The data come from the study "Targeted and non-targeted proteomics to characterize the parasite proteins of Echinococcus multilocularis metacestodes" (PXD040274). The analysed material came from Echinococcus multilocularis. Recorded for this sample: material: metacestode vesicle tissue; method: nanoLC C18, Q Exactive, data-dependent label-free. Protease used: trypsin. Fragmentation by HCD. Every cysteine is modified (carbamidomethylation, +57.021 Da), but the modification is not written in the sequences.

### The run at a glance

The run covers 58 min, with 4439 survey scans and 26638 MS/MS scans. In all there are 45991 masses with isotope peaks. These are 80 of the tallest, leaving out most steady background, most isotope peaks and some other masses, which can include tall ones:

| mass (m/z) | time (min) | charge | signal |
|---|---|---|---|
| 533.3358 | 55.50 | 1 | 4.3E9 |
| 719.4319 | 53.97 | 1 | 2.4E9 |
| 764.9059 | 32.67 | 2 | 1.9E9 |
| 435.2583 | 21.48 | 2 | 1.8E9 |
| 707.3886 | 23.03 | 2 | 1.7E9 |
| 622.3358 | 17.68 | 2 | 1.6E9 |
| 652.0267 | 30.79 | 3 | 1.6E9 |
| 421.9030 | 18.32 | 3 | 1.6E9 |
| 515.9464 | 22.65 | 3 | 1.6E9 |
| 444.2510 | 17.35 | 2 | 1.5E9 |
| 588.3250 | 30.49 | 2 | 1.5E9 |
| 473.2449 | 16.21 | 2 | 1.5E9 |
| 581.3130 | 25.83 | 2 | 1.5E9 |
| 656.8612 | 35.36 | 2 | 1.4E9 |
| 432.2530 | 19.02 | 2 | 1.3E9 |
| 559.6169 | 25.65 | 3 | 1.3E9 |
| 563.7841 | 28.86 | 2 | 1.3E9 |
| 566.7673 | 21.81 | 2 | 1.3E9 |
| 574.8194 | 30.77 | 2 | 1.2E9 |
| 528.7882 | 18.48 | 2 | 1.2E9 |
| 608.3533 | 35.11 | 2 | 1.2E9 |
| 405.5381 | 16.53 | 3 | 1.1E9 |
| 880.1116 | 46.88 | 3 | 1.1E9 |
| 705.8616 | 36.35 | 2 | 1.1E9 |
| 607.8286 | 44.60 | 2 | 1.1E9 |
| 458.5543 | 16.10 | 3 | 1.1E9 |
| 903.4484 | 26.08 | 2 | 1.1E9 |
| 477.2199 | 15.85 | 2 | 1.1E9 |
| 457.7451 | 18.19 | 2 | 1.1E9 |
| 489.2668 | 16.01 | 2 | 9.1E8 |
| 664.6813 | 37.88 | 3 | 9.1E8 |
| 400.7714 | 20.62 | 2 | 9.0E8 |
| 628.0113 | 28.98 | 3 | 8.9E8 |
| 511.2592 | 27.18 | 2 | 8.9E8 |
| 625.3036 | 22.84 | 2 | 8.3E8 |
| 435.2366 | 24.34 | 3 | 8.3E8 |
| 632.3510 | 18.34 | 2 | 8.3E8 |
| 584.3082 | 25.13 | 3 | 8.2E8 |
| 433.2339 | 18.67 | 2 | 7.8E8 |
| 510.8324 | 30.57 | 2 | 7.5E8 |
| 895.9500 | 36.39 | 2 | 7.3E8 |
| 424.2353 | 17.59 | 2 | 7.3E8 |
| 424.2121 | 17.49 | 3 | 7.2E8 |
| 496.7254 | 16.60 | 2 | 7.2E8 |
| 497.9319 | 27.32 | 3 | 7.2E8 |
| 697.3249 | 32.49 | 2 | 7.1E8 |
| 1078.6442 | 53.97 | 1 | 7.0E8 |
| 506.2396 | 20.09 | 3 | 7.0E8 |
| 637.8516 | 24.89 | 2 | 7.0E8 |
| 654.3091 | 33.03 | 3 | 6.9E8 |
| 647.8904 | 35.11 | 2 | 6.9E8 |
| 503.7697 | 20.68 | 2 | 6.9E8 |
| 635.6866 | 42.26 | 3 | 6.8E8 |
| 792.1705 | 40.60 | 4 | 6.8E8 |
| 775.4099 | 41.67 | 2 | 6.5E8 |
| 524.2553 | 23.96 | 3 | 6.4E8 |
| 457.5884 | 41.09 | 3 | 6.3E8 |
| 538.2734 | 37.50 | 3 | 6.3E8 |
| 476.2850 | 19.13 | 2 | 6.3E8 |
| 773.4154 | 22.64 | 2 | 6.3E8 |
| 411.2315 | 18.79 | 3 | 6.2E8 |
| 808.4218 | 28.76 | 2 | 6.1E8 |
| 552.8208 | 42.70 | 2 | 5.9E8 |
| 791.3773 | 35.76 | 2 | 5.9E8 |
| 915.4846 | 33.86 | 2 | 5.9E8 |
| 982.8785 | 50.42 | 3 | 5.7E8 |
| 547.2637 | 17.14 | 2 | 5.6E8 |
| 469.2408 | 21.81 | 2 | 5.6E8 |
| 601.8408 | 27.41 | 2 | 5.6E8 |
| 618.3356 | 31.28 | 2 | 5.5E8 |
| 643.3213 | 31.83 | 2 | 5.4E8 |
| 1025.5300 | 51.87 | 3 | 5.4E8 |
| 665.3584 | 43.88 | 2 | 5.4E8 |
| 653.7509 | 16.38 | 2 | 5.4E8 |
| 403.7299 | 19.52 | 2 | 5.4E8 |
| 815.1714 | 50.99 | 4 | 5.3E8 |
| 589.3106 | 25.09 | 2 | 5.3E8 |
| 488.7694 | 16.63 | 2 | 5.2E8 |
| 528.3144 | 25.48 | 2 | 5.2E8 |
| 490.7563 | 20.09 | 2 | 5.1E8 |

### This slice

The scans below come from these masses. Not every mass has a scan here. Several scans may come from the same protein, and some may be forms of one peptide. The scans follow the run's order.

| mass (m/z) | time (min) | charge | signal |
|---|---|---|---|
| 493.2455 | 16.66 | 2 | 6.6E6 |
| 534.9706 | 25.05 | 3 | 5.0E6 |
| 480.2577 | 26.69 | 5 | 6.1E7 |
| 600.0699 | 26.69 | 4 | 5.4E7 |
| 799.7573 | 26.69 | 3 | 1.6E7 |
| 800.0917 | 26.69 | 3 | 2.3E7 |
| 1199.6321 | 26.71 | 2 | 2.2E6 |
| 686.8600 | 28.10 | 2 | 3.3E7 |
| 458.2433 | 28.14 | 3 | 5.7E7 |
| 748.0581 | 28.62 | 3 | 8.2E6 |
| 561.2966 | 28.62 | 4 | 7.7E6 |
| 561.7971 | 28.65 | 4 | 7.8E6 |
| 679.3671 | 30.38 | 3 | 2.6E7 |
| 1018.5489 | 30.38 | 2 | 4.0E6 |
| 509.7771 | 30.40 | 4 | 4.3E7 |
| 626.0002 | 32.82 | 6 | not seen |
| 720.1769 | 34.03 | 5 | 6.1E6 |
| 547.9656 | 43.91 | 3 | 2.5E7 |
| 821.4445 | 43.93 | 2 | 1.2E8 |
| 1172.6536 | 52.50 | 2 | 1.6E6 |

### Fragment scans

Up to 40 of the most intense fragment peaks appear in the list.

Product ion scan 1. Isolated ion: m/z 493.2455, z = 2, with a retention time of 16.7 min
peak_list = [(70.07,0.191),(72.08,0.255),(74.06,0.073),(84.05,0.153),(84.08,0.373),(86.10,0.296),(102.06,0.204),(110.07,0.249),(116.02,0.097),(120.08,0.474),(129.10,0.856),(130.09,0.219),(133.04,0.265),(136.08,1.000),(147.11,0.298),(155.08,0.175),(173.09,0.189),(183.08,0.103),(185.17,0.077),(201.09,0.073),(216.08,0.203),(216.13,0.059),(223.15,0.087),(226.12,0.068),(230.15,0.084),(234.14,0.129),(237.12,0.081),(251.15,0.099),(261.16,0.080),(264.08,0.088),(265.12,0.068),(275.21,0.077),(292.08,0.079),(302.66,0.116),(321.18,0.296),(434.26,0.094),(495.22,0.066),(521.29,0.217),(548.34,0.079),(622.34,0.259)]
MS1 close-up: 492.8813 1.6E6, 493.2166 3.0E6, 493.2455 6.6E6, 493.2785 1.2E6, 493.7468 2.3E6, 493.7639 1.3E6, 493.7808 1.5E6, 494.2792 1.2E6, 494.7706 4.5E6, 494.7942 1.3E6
Plausible peptides:
1. EAYTSISSK	near certain, 99%
Protein: Annexin (EmuJ_000925300, A0A068YE52)
Fragment ions: 147.11 is y1; 234.14 is y2; 321.18 is y3; 434.26 is y4; 521.29 is y5; 622.34 is y6; 201.09 is b2; 129.10 is y1-H2O; 130.09 is y1-NH3; 216.13 is y2-H2O; 183.08 is b2-H2O; 102.06 is a1; 173.09 is a2; 237.12 is int YT-CO; 265.12 is int YT; 74.06 is immonium T; 84.05 is immonium E-H2O; 84.08 is immonium K-NH3; 86.10 is immonium L/I; 136.08 is immonium Y

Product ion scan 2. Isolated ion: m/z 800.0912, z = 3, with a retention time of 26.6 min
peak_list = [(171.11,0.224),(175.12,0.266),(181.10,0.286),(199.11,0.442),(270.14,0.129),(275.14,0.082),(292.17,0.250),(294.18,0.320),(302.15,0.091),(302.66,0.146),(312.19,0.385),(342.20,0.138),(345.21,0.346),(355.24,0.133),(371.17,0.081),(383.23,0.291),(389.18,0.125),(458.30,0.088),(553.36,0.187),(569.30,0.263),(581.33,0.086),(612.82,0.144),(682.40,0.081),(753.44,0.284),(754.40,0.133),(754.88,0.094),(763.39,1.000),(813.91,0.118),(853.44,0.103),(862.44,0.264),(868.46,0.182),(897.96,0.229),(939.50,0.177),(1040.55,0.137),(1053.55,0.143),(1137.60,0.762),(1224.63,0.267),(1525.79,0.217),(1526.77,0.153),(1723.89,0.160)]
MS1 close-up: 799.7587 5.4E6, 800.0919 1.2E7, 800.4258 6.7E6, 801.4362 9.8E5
Plausible peptides:
1. YKPTIAPTPGFSPTADAEHLKR as its M+1 isotope	near certain, 99%
Protein: Annexin (EmuJ_000925300, A0A068YE52)
Fragment ions: 175.12 is y1; 553.36 is y4; 682.40 is y5; 753.44 is y6; 868.46 is y7; 939.50 is y8; 1040.55 is y9; 1137.60 is y10; 569.30 is y10^2; 1224.63 is y11; 612.82 is y11^2; 1525.79 is y14; 763.39 is y14^2; 813.91 is y15^2; 1723.89 is y16; 862.44 is y16^2; 897.96 is y17^2; 1053.55 is y20^2; 292.17 is b2; 754.88 is y14-NH3^2; 853.44 is y16-H2O^2; 275.14 is b2-NH3; 171.11 is int PT-CO; 181.10 is int PT-H2O; 199.11 is int PT; 270.14 is int APT; 294.18 is int PTI-H2O; 302.15 is int PGF; 312.19 is int PTI; 383.23 is int PTIA; 389.18 is int PGFS; 581.33 is int PTIAPT

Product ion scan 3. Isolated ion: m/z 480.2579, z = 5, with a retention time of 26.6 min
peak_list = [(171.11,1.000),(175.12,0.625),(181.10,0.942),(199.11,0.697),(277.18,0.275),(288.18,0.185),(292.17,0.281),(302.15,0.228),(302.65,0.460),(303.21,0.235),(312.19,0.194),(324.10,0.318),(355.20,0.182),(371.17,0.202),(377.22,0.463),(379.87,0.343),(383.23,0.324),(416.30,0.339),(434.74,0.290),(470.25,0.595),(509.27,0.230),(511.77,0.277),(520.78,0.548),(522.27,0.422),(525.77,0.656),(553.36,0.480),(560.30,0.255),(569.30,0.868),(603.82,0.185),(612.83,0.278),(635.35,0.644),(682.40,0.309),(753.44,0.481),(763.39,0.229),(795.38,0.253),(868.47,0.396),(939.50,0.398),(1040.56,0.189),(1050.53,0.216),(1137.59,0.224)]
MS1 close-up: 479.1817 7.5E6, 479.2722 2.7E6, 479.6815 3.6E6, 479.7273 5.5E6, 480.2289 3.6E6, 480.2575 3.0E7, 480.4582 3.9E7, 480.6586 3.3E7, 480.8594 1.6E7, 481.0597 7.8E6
Plausible peptides:
1. YKPTIAPTPGFSPTADAEHLKR	near certain, 99%
Protein: Annexin (EmuJ_000925300, A0A068YE52)
Fragment ions: 175.12 is y1; 303.21 is y2; 416.30 is y3; 553.36 is y4; 277.18 is y4^2; 682.40 is y5; 753.44 is y6; 377.22 is y6^2; 868.47 is y7; 434.74 is y7^2; 939.50 is y8; 470.25 is y8^2; 1040.56 is y9; 520.78 is y9^2; 1137.59 is y10; 569.30 is y10^2; 379.87 is y10^3; 763.39 is y14^2; 509.27 is y14^3; 292.17 is b2; 511.77 is y9-H2O^2; 560.30 is y10-H2O^2; 603.82 is y11-H2O^2; 171.11 is int PT-CO; 181.10 is int PT-H2O; 199.11 is int PT; 302.15 is int PGF; 312.19 is int PTI; 383.23 is int PTIA

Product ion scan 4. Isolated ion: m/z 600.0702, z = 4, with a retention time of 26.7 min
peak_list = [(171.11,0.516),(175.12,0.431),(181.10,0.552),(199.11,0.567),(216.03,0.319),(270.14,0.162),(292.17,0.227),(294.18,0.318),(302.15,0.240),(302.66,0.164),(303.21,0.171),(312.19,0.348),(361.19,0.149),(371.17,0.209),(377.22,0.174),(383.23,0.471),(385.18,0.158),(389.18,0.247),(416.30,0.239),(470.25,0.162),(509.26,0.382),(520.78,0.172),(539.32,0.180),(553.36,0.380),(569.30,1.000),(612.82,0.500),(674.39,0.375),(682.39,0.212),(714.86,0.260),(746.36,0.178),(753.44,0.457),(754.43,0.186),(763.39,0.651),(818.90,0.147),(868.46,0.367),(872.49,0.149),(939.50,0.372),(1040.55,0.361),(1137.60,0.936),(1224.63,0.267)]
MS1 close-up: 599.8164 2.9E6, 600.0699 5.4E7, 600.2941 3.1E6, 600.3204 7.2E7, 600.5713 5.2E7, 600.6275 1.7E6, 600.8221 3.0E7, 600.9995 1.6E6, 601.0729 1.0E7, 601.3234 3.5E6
Same neutral mass as scan 3, in a different charge state and at about the same time. The peaks in common include that scan's y8, y8^2, y9, y9^2, y10, y10^2, y14^2 and y14^3.
Plausible peptides:
1. YKPTIAPTPGFSPTADAEHLKR	near certain, 99%
Protein: Annexin (EmuJ_000925300, A0A068YE52)
Fragment ions: 175.12 is y1; 303.21 is y2; 416.30 is y3; 553.36 is y4; 682.39 is y5; 753.44 is y6; 377.22 is y6^2; 868.46 is y7; 939.50 is y8; 470.25 is y8^2; 1040.55 is y9; 520.78 is y9^2; 1137.60 is y10; 569.30 is y10^2; 1224.63 is y11; 612.82 is y11^2; 714.86 is y13^2; 763.39 is y14^2; 509.26 is y14^3; 292.17 is b2; 674.39 is b6; 872.49 is b8; 171.11 is int PT-CO; 181.10 is int PT-H2O; 199.11 is int PT; 270.14 is int APT; 294.18 is int PTI-H2O; 302.15 is int PGF; 312.19 is int PTI; 383.23 is int PTIA; 389.18 is int PGFS

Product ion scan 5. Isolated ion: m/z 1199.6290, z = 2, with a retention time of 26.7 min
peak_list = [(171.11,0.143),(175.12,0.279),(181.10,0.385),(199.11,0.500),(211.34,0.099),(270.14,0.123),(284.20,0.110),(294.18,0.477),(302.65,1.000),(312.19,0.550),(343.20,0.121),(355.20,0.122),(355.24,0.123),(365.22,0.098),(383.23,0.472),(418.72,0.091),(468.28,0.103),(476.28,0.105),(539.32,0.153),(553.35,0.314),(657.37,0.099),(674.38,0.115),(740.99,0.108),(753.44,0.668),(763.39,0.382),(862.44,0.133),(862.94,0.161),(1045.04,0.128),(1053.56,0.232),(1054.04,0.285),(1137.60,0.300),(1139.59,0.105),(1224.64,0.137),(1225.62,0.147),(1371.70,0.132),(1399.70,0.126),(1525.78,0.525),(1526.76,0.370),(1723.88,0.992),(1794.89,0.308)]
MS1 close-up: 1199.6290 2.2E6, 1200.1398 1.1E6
Plausible peptides:
1. YKPTIAPTPGFSPTADAEHLKR as its M+1 isotope	very likely, 90%
Protein: Annexin (EmuJ_000925300, A0A068YE52)
Fragment ions: 175.12 is y1; 553.35 is y4; 753.44 is y6; 1137.60 is y10; 1224.64 is y11; 1371.70 is y12; 1525.78 is y14; 763.39 is y14^2; 1723.88 is y16; 862.44 is y16^2; 1794.89 is y17; 1053.56 is y20^2; 674.38 is b6; 1045.04 is y20-NH3^2; 657.37 is b6-NH3; 171.11 is int PT-CO; 181.10 is int PT-H2O; 199.11 is int PT; 270.14 is int APT; 294.18 is int PTI-H2O; 312.19 is int PTI; 383.23 is int PTIA; 862.94 is y16^2 13C

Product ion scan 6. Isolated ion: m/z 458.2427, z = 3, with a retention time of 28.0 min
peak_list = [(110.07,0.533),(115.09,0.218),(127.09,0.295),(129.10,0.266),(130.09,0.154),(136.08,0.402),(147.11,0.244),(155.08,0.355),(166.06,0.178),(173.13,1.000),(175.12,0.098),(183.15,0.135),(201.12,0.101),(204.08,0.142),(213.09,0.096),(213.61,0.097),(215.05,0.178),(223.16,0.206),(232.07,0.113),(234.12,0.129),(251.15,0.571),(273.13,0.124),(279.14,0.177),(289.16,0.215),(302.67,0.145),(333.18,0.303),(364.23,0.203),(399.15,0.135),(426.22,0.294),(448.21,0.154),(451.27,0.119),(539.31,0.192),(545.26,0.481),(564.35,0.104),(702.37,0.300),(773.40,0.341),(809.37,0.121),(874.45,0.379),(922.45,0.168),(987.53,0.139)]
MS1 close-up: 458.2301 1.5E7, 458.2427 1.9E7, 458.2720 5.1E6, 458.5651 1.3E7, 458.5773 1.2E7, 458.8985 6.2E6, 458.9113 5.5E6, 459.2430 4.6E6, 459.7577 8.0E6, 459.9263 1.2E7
Plausible peptides:
1. SLIHLYTPDGEK	near certain, 99%
Protein: Annexin (EmuJ_000925300, A0A068YE52)
Fragment ions: 147.11 is y1; 333.18 is y3; 448.21 is y4; 545.26 is y5; 273.13 is y5^2; 809.37 is y7; 922.45 is y8; 201.12 is b2; 451.27 is b4; 564.35 is b5; 129.10 is y1-H2O; 130.09 is y1-NH3; 173.13 is a2; 213.09 is int PD; 223.16 is int IH-CO; 251.15 is int IH; 364.23 is int LIH; 399.15 is int PDGE; 110.07 is immonium H; 136.08 is immonium Y

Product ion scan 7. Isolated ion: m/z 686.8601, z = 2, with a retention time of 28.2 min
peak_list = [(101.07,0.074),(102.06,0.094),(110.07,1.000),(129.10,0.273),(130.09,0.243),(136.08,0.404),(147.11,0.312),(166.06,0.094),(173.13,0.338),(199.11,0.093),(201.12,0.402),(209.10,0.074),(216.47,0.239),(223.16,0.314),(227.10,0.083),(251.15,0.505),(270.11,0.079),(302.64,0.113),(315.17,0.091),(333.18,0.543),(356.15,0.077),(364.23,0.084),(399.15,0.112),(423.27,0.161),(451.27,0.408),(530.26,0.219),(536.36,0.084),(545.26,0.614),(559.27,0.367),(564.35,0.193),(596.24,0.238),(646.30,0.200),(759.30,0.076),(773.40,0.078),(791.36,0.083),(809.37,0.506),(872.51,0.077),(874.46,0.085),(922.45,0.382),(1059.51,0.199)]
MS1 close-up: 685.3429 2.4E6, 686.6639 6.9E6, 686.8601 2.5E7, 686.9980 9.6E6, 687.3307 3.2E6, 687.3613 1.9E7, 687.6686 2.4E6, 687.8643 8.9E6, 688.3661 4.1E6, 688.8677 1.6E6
Same neutral mass as scan 6, in a different charge state and at about the same time. Recurring here: that scan's b2, b4, b5, y1, y3, y5, y7 and y8.
Plausible peptides:
1. SLIHLYTPDGEK	near certain, 99%
Protein: Annexin (EmuJ_000925300, A0A068YE52)
Fragment ions: 147.11 is y1; 333.18 is y3; 545.26 is y5; 646.30 is y6; 809.37 is y7; 922.45 is y8; 1059.51 is y9; 530.26 is y9^2; 201.12 is b2; 451.27 is b4; 564.35 is b5; 129.10 is y1-H2O; 130.09 is y1-NH3; 315.17 is y3-H2O; 791.36 is y7-H2O; 173.13 is a2; 423.27 is a4; 536.36 is a5; 199.11 is int TP; 223.16 is int IH-CO; 251.15 is int IH; 270.11 is int PDG; 364.23 is int LIH; 399.15 is int PDGE; 102.06 is immonium E; 110.07 is immonium H; 136.08 is immonium Y

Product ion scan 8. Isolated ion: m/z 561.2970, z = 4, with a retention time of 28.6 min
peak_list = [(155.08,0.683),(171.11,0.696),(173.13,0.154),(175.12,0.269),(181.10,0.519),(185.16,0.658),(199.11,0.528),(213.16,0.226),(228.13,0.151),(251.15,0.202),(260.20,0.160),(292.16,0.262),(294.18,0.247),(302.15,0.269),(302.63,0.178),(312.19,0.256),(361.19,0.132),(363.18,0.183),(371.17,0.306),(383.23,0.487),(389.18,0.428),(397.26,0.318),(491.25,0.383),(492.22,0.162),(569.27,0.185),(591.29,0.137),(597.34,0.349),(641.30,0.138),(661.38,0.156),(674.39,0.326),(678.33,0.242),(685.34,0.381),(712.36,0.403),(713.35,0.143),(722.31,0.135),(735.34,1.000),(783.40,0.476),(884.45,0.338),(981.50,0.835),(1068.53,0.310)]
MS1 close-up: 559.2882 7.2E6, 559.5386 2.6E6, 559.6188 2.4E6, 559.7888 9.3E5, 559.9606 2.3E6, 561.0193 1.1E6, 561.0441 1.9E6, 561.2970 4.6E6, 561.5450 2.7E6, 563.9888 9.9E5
Plausible peptides:
1. YKPTIAPTPGFSPTADAEHLK as its M+1 isotope	near certain, 99%
Protein: Annexin (EmuJ_000925300, A0A068YE52)
Fragment ions: 260.20 is y2; 397.26 is y3; 597.34 is y5; 712.36 is y6; 783.40 is y7; 884.45 is y8; 981.50 is y9; 491.25 is y9^2; 1068.53 is y10; 685.34 is y13^2; 292.16 is b2; 674.39 is b6; 294.18 is int PTI-H2O; 302.15 is int PGF; 312.19 is int PTI; 383.23 is int PTIA; 389.18 is int PGFS

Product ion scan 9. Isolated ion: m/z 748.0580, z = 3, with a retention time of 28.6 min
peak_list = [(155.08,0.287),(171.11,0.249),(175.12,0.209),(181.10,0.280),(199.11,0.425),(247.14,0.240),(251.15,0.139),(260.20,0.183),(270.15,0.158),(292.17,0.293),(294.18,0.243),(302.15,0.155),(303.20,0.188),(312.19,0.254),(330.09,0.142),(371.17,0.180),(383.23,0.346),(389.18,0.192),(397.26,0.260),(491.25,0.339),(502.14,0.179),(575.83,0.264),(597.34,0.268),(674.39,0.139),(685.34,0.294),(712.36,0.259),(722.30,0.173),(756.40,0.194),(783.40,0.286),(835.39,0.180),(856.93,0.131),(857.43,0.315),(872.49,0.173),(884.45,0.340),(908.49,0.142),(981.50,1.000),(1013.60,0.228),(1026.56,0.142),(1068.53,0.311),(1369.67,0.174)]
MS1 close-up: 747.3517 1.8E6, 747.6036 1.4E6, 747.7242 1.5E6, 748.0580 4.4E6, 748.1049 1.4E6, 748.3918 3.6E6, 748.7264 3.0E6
Plausible peptides:
1. YKPTIAPTPGFSPTADAEHLK as its M+1 isotope	near certain, 99%
Protein: Annexin (EmuJ_000925300, A0A068YE52)
Fragment ions: 260.20 is y2; 397.26 is y3; 597.34 is y5; 712.36 is y6; 783.40 is y7; 884.45 is y8; 981.50 is y9; 491.25 is y9^2; 1068.53 is y10; 1369.67 is y13; 685.34 is y13^2; 292.17 is b2; 674.39 is b6; 872.49 is b8; 1026.56 is b10; 756.40 is b15-H2O^2; 155.08 is int PG; 171.11 is int PT-CO; 181.10 is int PT-H2O; 199.11 is int PT; 251.15 is int HL; 270.15 is int APT; 294.18 is int PTI-H2O; 302.15 is int PGF; 312.19 is int PTI; 383.23 is int PTIA; 389.18 is int PGFS

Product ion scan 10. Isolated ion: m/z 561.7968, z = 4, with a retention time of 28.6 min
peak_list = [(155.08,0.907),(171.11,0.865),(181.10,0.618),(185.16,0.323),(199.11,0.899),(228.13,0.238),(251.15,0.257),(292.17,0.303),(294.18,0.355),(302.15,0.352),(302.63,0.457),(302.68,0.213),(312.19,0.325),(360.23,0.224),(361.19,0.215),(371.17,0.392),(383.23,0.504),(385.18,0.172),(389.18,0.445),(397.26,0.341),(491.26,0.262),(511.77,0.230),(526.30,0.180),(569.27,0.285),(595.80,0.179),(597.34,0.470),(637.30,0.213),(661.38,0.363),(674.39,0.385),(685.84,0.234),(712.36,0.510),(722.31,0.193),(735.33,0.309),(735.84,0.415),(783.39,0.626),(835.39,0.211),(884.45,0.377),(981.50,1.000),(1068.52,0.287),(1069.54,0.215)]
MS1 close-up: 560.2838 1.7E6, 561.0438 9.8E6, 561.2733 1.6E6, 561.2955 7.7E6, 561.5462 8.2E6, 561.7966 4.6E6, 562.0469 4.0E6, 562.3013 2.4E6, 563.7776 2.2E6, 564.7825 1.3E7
Plausible peptides:
1. YKPTIAPTPGFSPTADAEHLK as its M+3 isotope	near certain, 99%
Protein: Annexin (EmuJ_000925300, A0A068YE52)
Fragment ions: 397.26 is y3; 526.30 is y4; 597.34 is y5; 712.36 is y6; 783.39 is y7; 884.45 is y8; 981.50 is y9; 491.26 is y9^2; 1068.52 is y10; 292.17 is b2; 674.39 is b6; 294.18 is int PTI-H2O; 302.15 is int PGF; 312.19 is int PTI; 383.23 is int PTIA; 389.18 is int PGFS

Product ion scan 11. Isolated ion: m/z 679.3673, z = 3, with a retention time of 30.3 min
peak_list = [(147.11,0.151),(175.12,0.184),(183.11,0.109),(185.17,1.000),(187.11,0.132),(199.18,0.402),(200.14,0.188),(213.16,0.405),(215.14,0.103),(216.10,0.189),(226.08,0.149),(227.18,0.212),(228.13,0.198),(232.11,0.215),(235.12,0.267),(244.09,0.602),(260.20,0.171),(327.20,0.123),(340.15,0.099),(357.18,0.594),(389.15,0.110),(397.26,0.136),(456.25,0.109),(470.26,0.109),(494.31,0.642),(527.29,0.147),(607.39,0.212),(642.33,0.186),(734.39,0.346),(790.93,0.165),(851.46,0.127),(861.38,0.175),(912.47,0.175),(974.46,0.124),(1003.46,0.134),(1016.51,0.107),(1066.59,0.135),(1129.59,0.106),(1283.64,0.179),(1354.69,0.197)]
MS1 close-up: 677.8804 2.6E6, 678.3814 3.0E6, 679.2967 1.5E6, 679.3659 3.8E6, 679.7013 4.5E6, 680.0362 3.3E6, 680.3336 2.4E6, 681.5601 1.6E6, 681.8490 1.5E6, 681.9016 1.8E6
Plausible peptides:
1. VLNEIIAGCSKEDIPHLK	near certain, 99%
Protein: Annexin (EmuJ_000925300, A0A068YE52)
Fragment ions: 147.11 is y1; 260.20 is y2; 397.26 is y3; 494.31 is y4; 607.39 is y5; 851.46 is y7; 1066.59 is y9; 1283.64 is y11; 642.33 is y11^2; 1354.69 is y12; 734.39 is y13^2; 790.93 is y14^2; 912.47 is y16^2; 213.16 is b2; 327.20 is b3; 456.25 is b4; 185.17 is a2; 199.18 is int II-CO; 200.14 is int LN-CO; 216.10 is int NE-CO; 226.08 is int NE-H2O; 227.18 is int II; 228.13 is int LN; 235.12 is int PH; 244.09 is int NE; 357.18 is int LNE; 470.26 is int LNEI

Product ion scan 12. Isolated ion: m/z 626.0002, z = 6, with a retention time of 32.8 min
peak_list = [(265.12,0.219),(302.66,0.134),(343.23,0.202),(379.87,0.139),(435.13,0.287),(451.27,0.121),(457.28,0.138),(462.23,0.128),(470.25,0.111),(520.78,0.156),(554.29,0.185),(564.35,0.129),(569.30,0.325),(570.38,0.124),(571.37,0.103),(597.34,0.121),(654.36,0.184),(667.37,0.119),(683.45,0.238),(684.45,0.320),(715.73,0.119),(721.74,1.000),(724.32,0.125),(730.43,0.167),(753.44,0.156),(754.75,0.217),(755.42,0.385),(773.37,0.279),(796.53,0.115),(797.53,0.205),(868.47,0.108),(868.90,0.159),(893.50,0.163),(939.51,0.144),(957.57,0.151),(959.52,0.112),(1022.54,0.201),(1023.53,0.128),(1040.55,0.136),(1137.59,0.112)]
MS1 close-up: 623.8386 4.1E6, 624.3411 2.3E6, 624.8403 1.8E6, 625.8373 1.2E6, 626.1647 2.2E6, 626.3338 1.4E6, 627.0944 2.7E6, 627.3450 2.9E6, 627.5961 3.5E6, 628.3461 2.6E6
Against scan 3, the neutral mass is about 1353.70 Da heavier. Shared peaks include scan 3's y6, y7, y8, y8^2, y10, y10^2 and y10^3.
Plausible peptides:
1. SLIHLYTPDGEKYKPTIAPTPGFSPTADAEHLKR	toss-up, 60%
Protein: Annexin (EmuJ_000925300, A0A068YE52), if the peptide is right
Fragment ions: 753.44 is y6; 868.47 is y7; 939.51 is y8; 470.25 is y8^2; 1137.59 is y10; 569.30 is y10^2; 379.87 is y10^3; 451.27 is b4; 564.35 is b5; 1040.55 is b9; 520.78 is b9^2; 1023.53 is y9-NH3; 1022.54 is b9-H2O

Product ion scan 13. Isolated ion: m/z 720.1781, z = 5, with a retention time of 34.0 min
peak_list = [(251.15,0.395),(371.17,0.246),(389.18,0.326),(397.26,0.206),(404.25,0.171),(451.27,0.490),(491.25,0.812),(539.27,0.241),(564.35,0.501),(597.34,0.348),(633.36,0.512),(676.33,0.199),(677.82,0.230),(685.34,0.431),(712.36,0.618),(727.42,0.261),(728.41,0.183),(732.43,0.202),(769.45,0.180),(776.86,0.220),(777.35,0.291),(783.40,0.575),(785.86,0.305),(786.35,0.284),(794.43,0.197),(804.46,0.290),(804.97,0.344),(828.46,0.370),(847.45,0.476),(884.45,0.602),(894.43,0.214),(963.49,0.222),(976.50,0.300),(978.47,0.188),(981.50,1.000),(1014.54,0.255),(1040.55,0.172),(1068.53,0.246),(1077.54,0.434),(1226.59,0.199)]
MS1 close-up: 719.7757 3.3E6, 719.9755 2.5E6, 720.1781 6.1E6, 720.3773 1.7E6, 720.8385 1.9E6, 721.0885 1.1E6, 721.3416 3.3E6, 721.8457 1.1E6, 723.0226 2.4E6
Plausible peptides:
1. SLIHLYTPDGEKYKPTIAPTPGFSPTADAEHLK as its M+2 isotope	very likely, 90%
Protein: Annexin (EmuJ_000925300, A0A068YE52)
Fragment ions: 397.26 is y3; 597.34 is y5; 712.36 is y6; 783.40 is y7; 884.45 is y8; 981.50 is y9; 491.25 is y9^2; 1068.53 is y10; 685.34 is y13^2; 451.27 is b4; 564.35 is b5; 727.42 is b6; 828.46 is b7; 1040.55 is b9; 1226.59 is b11; 1014.54 is b18^2; 963.49 is y9-H2O; 676.33 is y13-H2O^2; 251.15 is int IH; 389.18 is int PGFS

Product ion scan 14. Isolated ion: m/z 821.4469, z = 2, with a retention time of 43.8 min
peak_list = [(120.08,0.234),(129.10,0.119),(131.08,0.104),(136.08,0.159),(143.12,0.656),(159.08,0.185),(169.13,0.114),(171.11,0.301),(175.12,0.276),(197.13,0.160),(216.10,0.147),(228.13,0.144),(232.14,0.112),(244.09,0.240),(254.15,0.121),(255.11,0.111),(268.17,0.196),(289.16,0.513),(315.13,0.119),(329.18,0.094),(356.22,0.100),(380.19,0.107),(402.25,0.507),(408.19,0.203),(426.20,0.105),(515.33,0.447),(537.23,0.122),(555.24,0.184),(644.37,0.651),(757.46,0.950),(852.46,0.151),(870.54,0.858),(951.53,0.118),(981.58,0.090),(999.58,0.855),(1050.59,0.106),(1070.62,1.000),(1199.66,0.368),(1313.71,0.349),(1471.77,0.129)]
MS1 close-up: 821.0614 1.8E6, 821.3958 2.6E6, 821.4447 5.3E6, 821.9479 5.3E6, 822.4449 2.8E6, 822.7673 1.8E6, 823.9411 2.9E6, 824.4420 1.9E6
Plausible peptides:
1. GIGTNEAEIIEILGGR	near certain, 99%
Protein: Annexin (EmuJ_000925300, A0A068YE52)
Fragment ions: 175.12 is y1; 232.14 is y2; 289.16 is y3; 402.25 is y4; 515.33 is y5; 644.37 is y6; 757.46 is y7; 870.54 is y8; 999.58 is y9; 1070.62 is y10; 1199.66 is y11; 1313.71 is y12; 1471.77 is y14; 171.11 is b2; 228.13 is b3; 329.18 is b4; 981.58 is y9-H2O; 426.20 is b5-NH3; 555.24 is b6-NH3; 143.12 is a2; 131.08 is int GT-CO; 159.08 is int GT; 216.10 is int TN; 244.09 is int NE; 315.13 is int NEA; 356.22 is int EII

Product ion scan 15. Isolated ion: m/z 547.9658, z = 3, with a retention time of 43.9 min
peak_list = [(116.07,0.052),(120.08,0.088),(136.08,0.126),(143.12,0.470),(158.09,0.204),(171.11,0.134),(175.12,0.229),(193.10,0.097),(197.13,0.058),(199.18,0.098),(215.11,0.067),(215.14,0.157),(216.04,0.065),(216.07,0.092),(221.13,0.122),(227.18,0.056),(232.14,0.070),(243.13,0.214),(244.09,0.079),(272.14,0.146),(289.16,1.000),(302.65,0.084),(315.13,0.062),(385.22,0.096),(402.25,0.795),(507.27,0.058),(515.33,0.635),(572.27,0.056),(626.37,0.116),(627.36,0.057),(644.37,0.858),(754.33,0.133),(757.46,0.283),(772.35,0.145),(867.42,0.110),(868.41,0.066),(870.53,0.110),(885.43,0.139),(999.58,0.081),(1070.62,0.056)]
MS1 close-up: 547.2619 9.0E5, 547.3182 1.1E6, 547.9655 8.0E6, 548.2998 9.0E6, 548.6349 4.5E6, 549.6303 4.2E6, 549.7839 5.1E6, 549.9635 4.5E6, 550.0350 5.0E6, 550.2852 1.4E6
Same neutral mass as scan 14, at another charge and at about the same time. Shared peaks include that scan's y2, y3, y4, y5, y6, y7, y9 and y10.
Plausible peptides:
1. GIGTNEAEIIEILGGR	near certain, 99%
Protein: Annexin (EmuJ_000925300, A0A068YE52)
Fragment ions: 175.12 is y1; 232.14 is y2; 289.16 is y3; 402.25 is y4; 515.33 is y5; 644.37 is y6; 757.46 is y7; 999.58 is y9; 1070.62 is y10; 171.11 is b2; 572.27 is b6; 772.35 is b8; 885.43 is b9; 158.09 is y1-NH3; 215.11 is y2-NH3; 272.14 is y3-NH3; 385.22 is y4-NH3; 754.33 is b8-H2O; 867.42 is b9-H2O; 868.41 is b9-NH3; 143.12 is a2; 199.18 is int II-CO; 215.14 is int EI-CO; 227.18 is int II; 243.13 is int EI; 244.09 is int NE; 315.13 is int NEA

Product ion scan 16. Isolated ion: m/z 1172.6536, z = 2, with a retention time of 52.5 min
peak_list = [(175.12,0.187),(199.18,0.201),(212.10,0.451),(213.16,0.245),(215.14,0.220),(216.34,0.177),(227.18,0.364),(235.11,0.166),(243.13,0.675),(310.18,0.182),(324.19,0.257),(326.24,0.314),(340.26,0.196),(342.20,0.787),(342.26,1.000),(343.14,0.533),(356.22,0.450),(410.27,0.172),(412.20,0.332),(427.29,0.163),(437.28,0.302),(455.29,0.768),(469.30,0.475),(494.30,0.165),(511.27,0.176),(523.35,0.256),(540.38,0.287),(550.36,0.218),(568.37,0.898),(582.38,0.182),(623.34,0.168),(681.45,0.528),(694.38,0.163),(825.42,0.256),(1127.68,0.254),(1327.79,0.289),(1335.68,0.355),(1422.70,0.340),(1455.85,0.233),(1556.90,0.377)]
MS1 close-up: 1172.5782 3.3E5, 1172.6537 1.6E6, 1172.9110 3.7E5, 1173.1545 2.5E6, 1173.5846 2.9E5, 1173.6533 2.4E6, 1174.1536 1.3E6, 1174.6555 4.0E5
Plausible peptides:
1. ELVLLLIQSPWQVMAEALYK	near certain, 99%
Protein: Annexin (EmuJ_000925300, A0A068YE52)
Fragment ions: 310.18 is y2; 494.30 is y4; 623.34 is y5; 694.38 is y6; 825.42 is y7; 1335.68 is y11; 1422.70 is y12; 243.13 is b2; 342.20 is b3; 455.29 is b4; 568.37 is b5; 681.45 is b6; 324.19 is b3-H2O; 437.28 is b4-H2O; 550.36 is b5-H2O; 215.14 is a2; 427.29 is a4; 540.38 is a5; 199.18 is int LL-CO; 213.16 is int LV; 227.18 is int LL; 326.24 is int LVL; 340.26 is int LLL; 412.20 is int PWQ; 511.27 is int PWQV

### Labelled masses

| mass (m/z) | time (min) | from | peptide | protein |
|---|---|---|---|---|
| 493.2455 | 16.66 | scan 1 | EAYTSISSK | Annexin (A0A068YE52) |
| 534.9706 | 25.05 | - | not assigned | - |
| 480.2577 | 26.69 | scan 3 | YKPTIAPTPGFSPTADAEHLKR | Annexin (A0A068YE52) |
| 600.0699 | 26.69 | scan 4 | YKPTIAPTPGFSPTADAEHLKR | Annexin (A0A068YE52) |
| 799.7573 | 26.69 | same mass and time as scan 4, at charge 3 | YKPTIAPTPGFSPTADAEHLKR | Annexin (A0A068YE52) |
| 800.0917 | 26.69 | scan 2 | YKPTIAPTPGFSPTADAEHLKR as its M+1 isotope | Annexin (A0A068YE52) |
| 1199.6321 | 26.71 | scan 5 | YKPTIAPTPGFSPTADAEHLKR as its M+1 isotope | Annexin (A0A068YE52) |
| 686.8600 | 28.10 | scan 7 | SLIHLYTPDGEK | Annexin (A0A068YE52) |
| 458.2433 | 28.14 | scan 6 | SLIHLYTPDGEK | Annexin (A0A068YE52) |
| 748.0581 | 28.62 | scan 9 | YKPTIAPTPGFSPTADAEHLK as its M+1 isotope | Annexin (A0A068YE52) |
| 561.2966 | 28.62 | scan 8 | YKPTIAPTPGFSPTADAEHLK as its M+1 isotope | Annexin (A0A068YE52) |
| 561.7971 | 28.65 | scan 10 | YKPTIAPTPGFSPTADAEHLK as its M+3 isotope | Annexin (A0A068YE52) |
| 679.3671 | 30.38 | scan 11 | VLNEIIAGCSKEDIPHLK | Annexin (A0A068YE52) |
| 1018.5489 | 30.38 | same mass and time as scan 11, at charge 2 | VLNEIIAGCSKEDIPHLK | Annexin (A0A068YE52) |
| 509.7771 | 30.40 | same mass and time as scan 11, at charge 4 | VLNEIIAGCSKEDIPHLK | Annexin (A0A068YE52) |
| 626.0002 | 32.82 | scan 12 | SLIHLYTPDGEKYKPTIAPTPGFSPTADAEHLKR (uncertain) | Annexin (A0A068YE52), if the peptide is right |
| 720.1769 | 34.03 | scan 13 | SLIHLYTPDGEKYKPTIAPTPGFSPTADAEHLK as its M+2 isotope | Annexin (A0A068YE52) |
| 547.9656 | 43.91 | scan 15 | GIGTNEAEIIEILGGR | Annexin (A0A068YE52) |
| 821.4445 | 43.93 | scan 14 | GIGTNEAEIIEILGGR | Annexin (A0A068YE52) |
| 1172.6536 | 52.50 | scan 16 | ELVLLLIQSPWQVMAEALYK | Annexin (A0A068YE52) |

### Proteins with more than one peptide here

- Scans 1, 2, 3, 4, 5, 6, 7, 8, 9, 10, 11, 13, 14, 15 and 16: 8 peptides of Annexin (EmuJ_000925300, A0A068YE52). These scans cover residues 22-55, 59-74, 84-92, 108-127 and 138-155 of its 363 residues. Scan 12 may belong here too.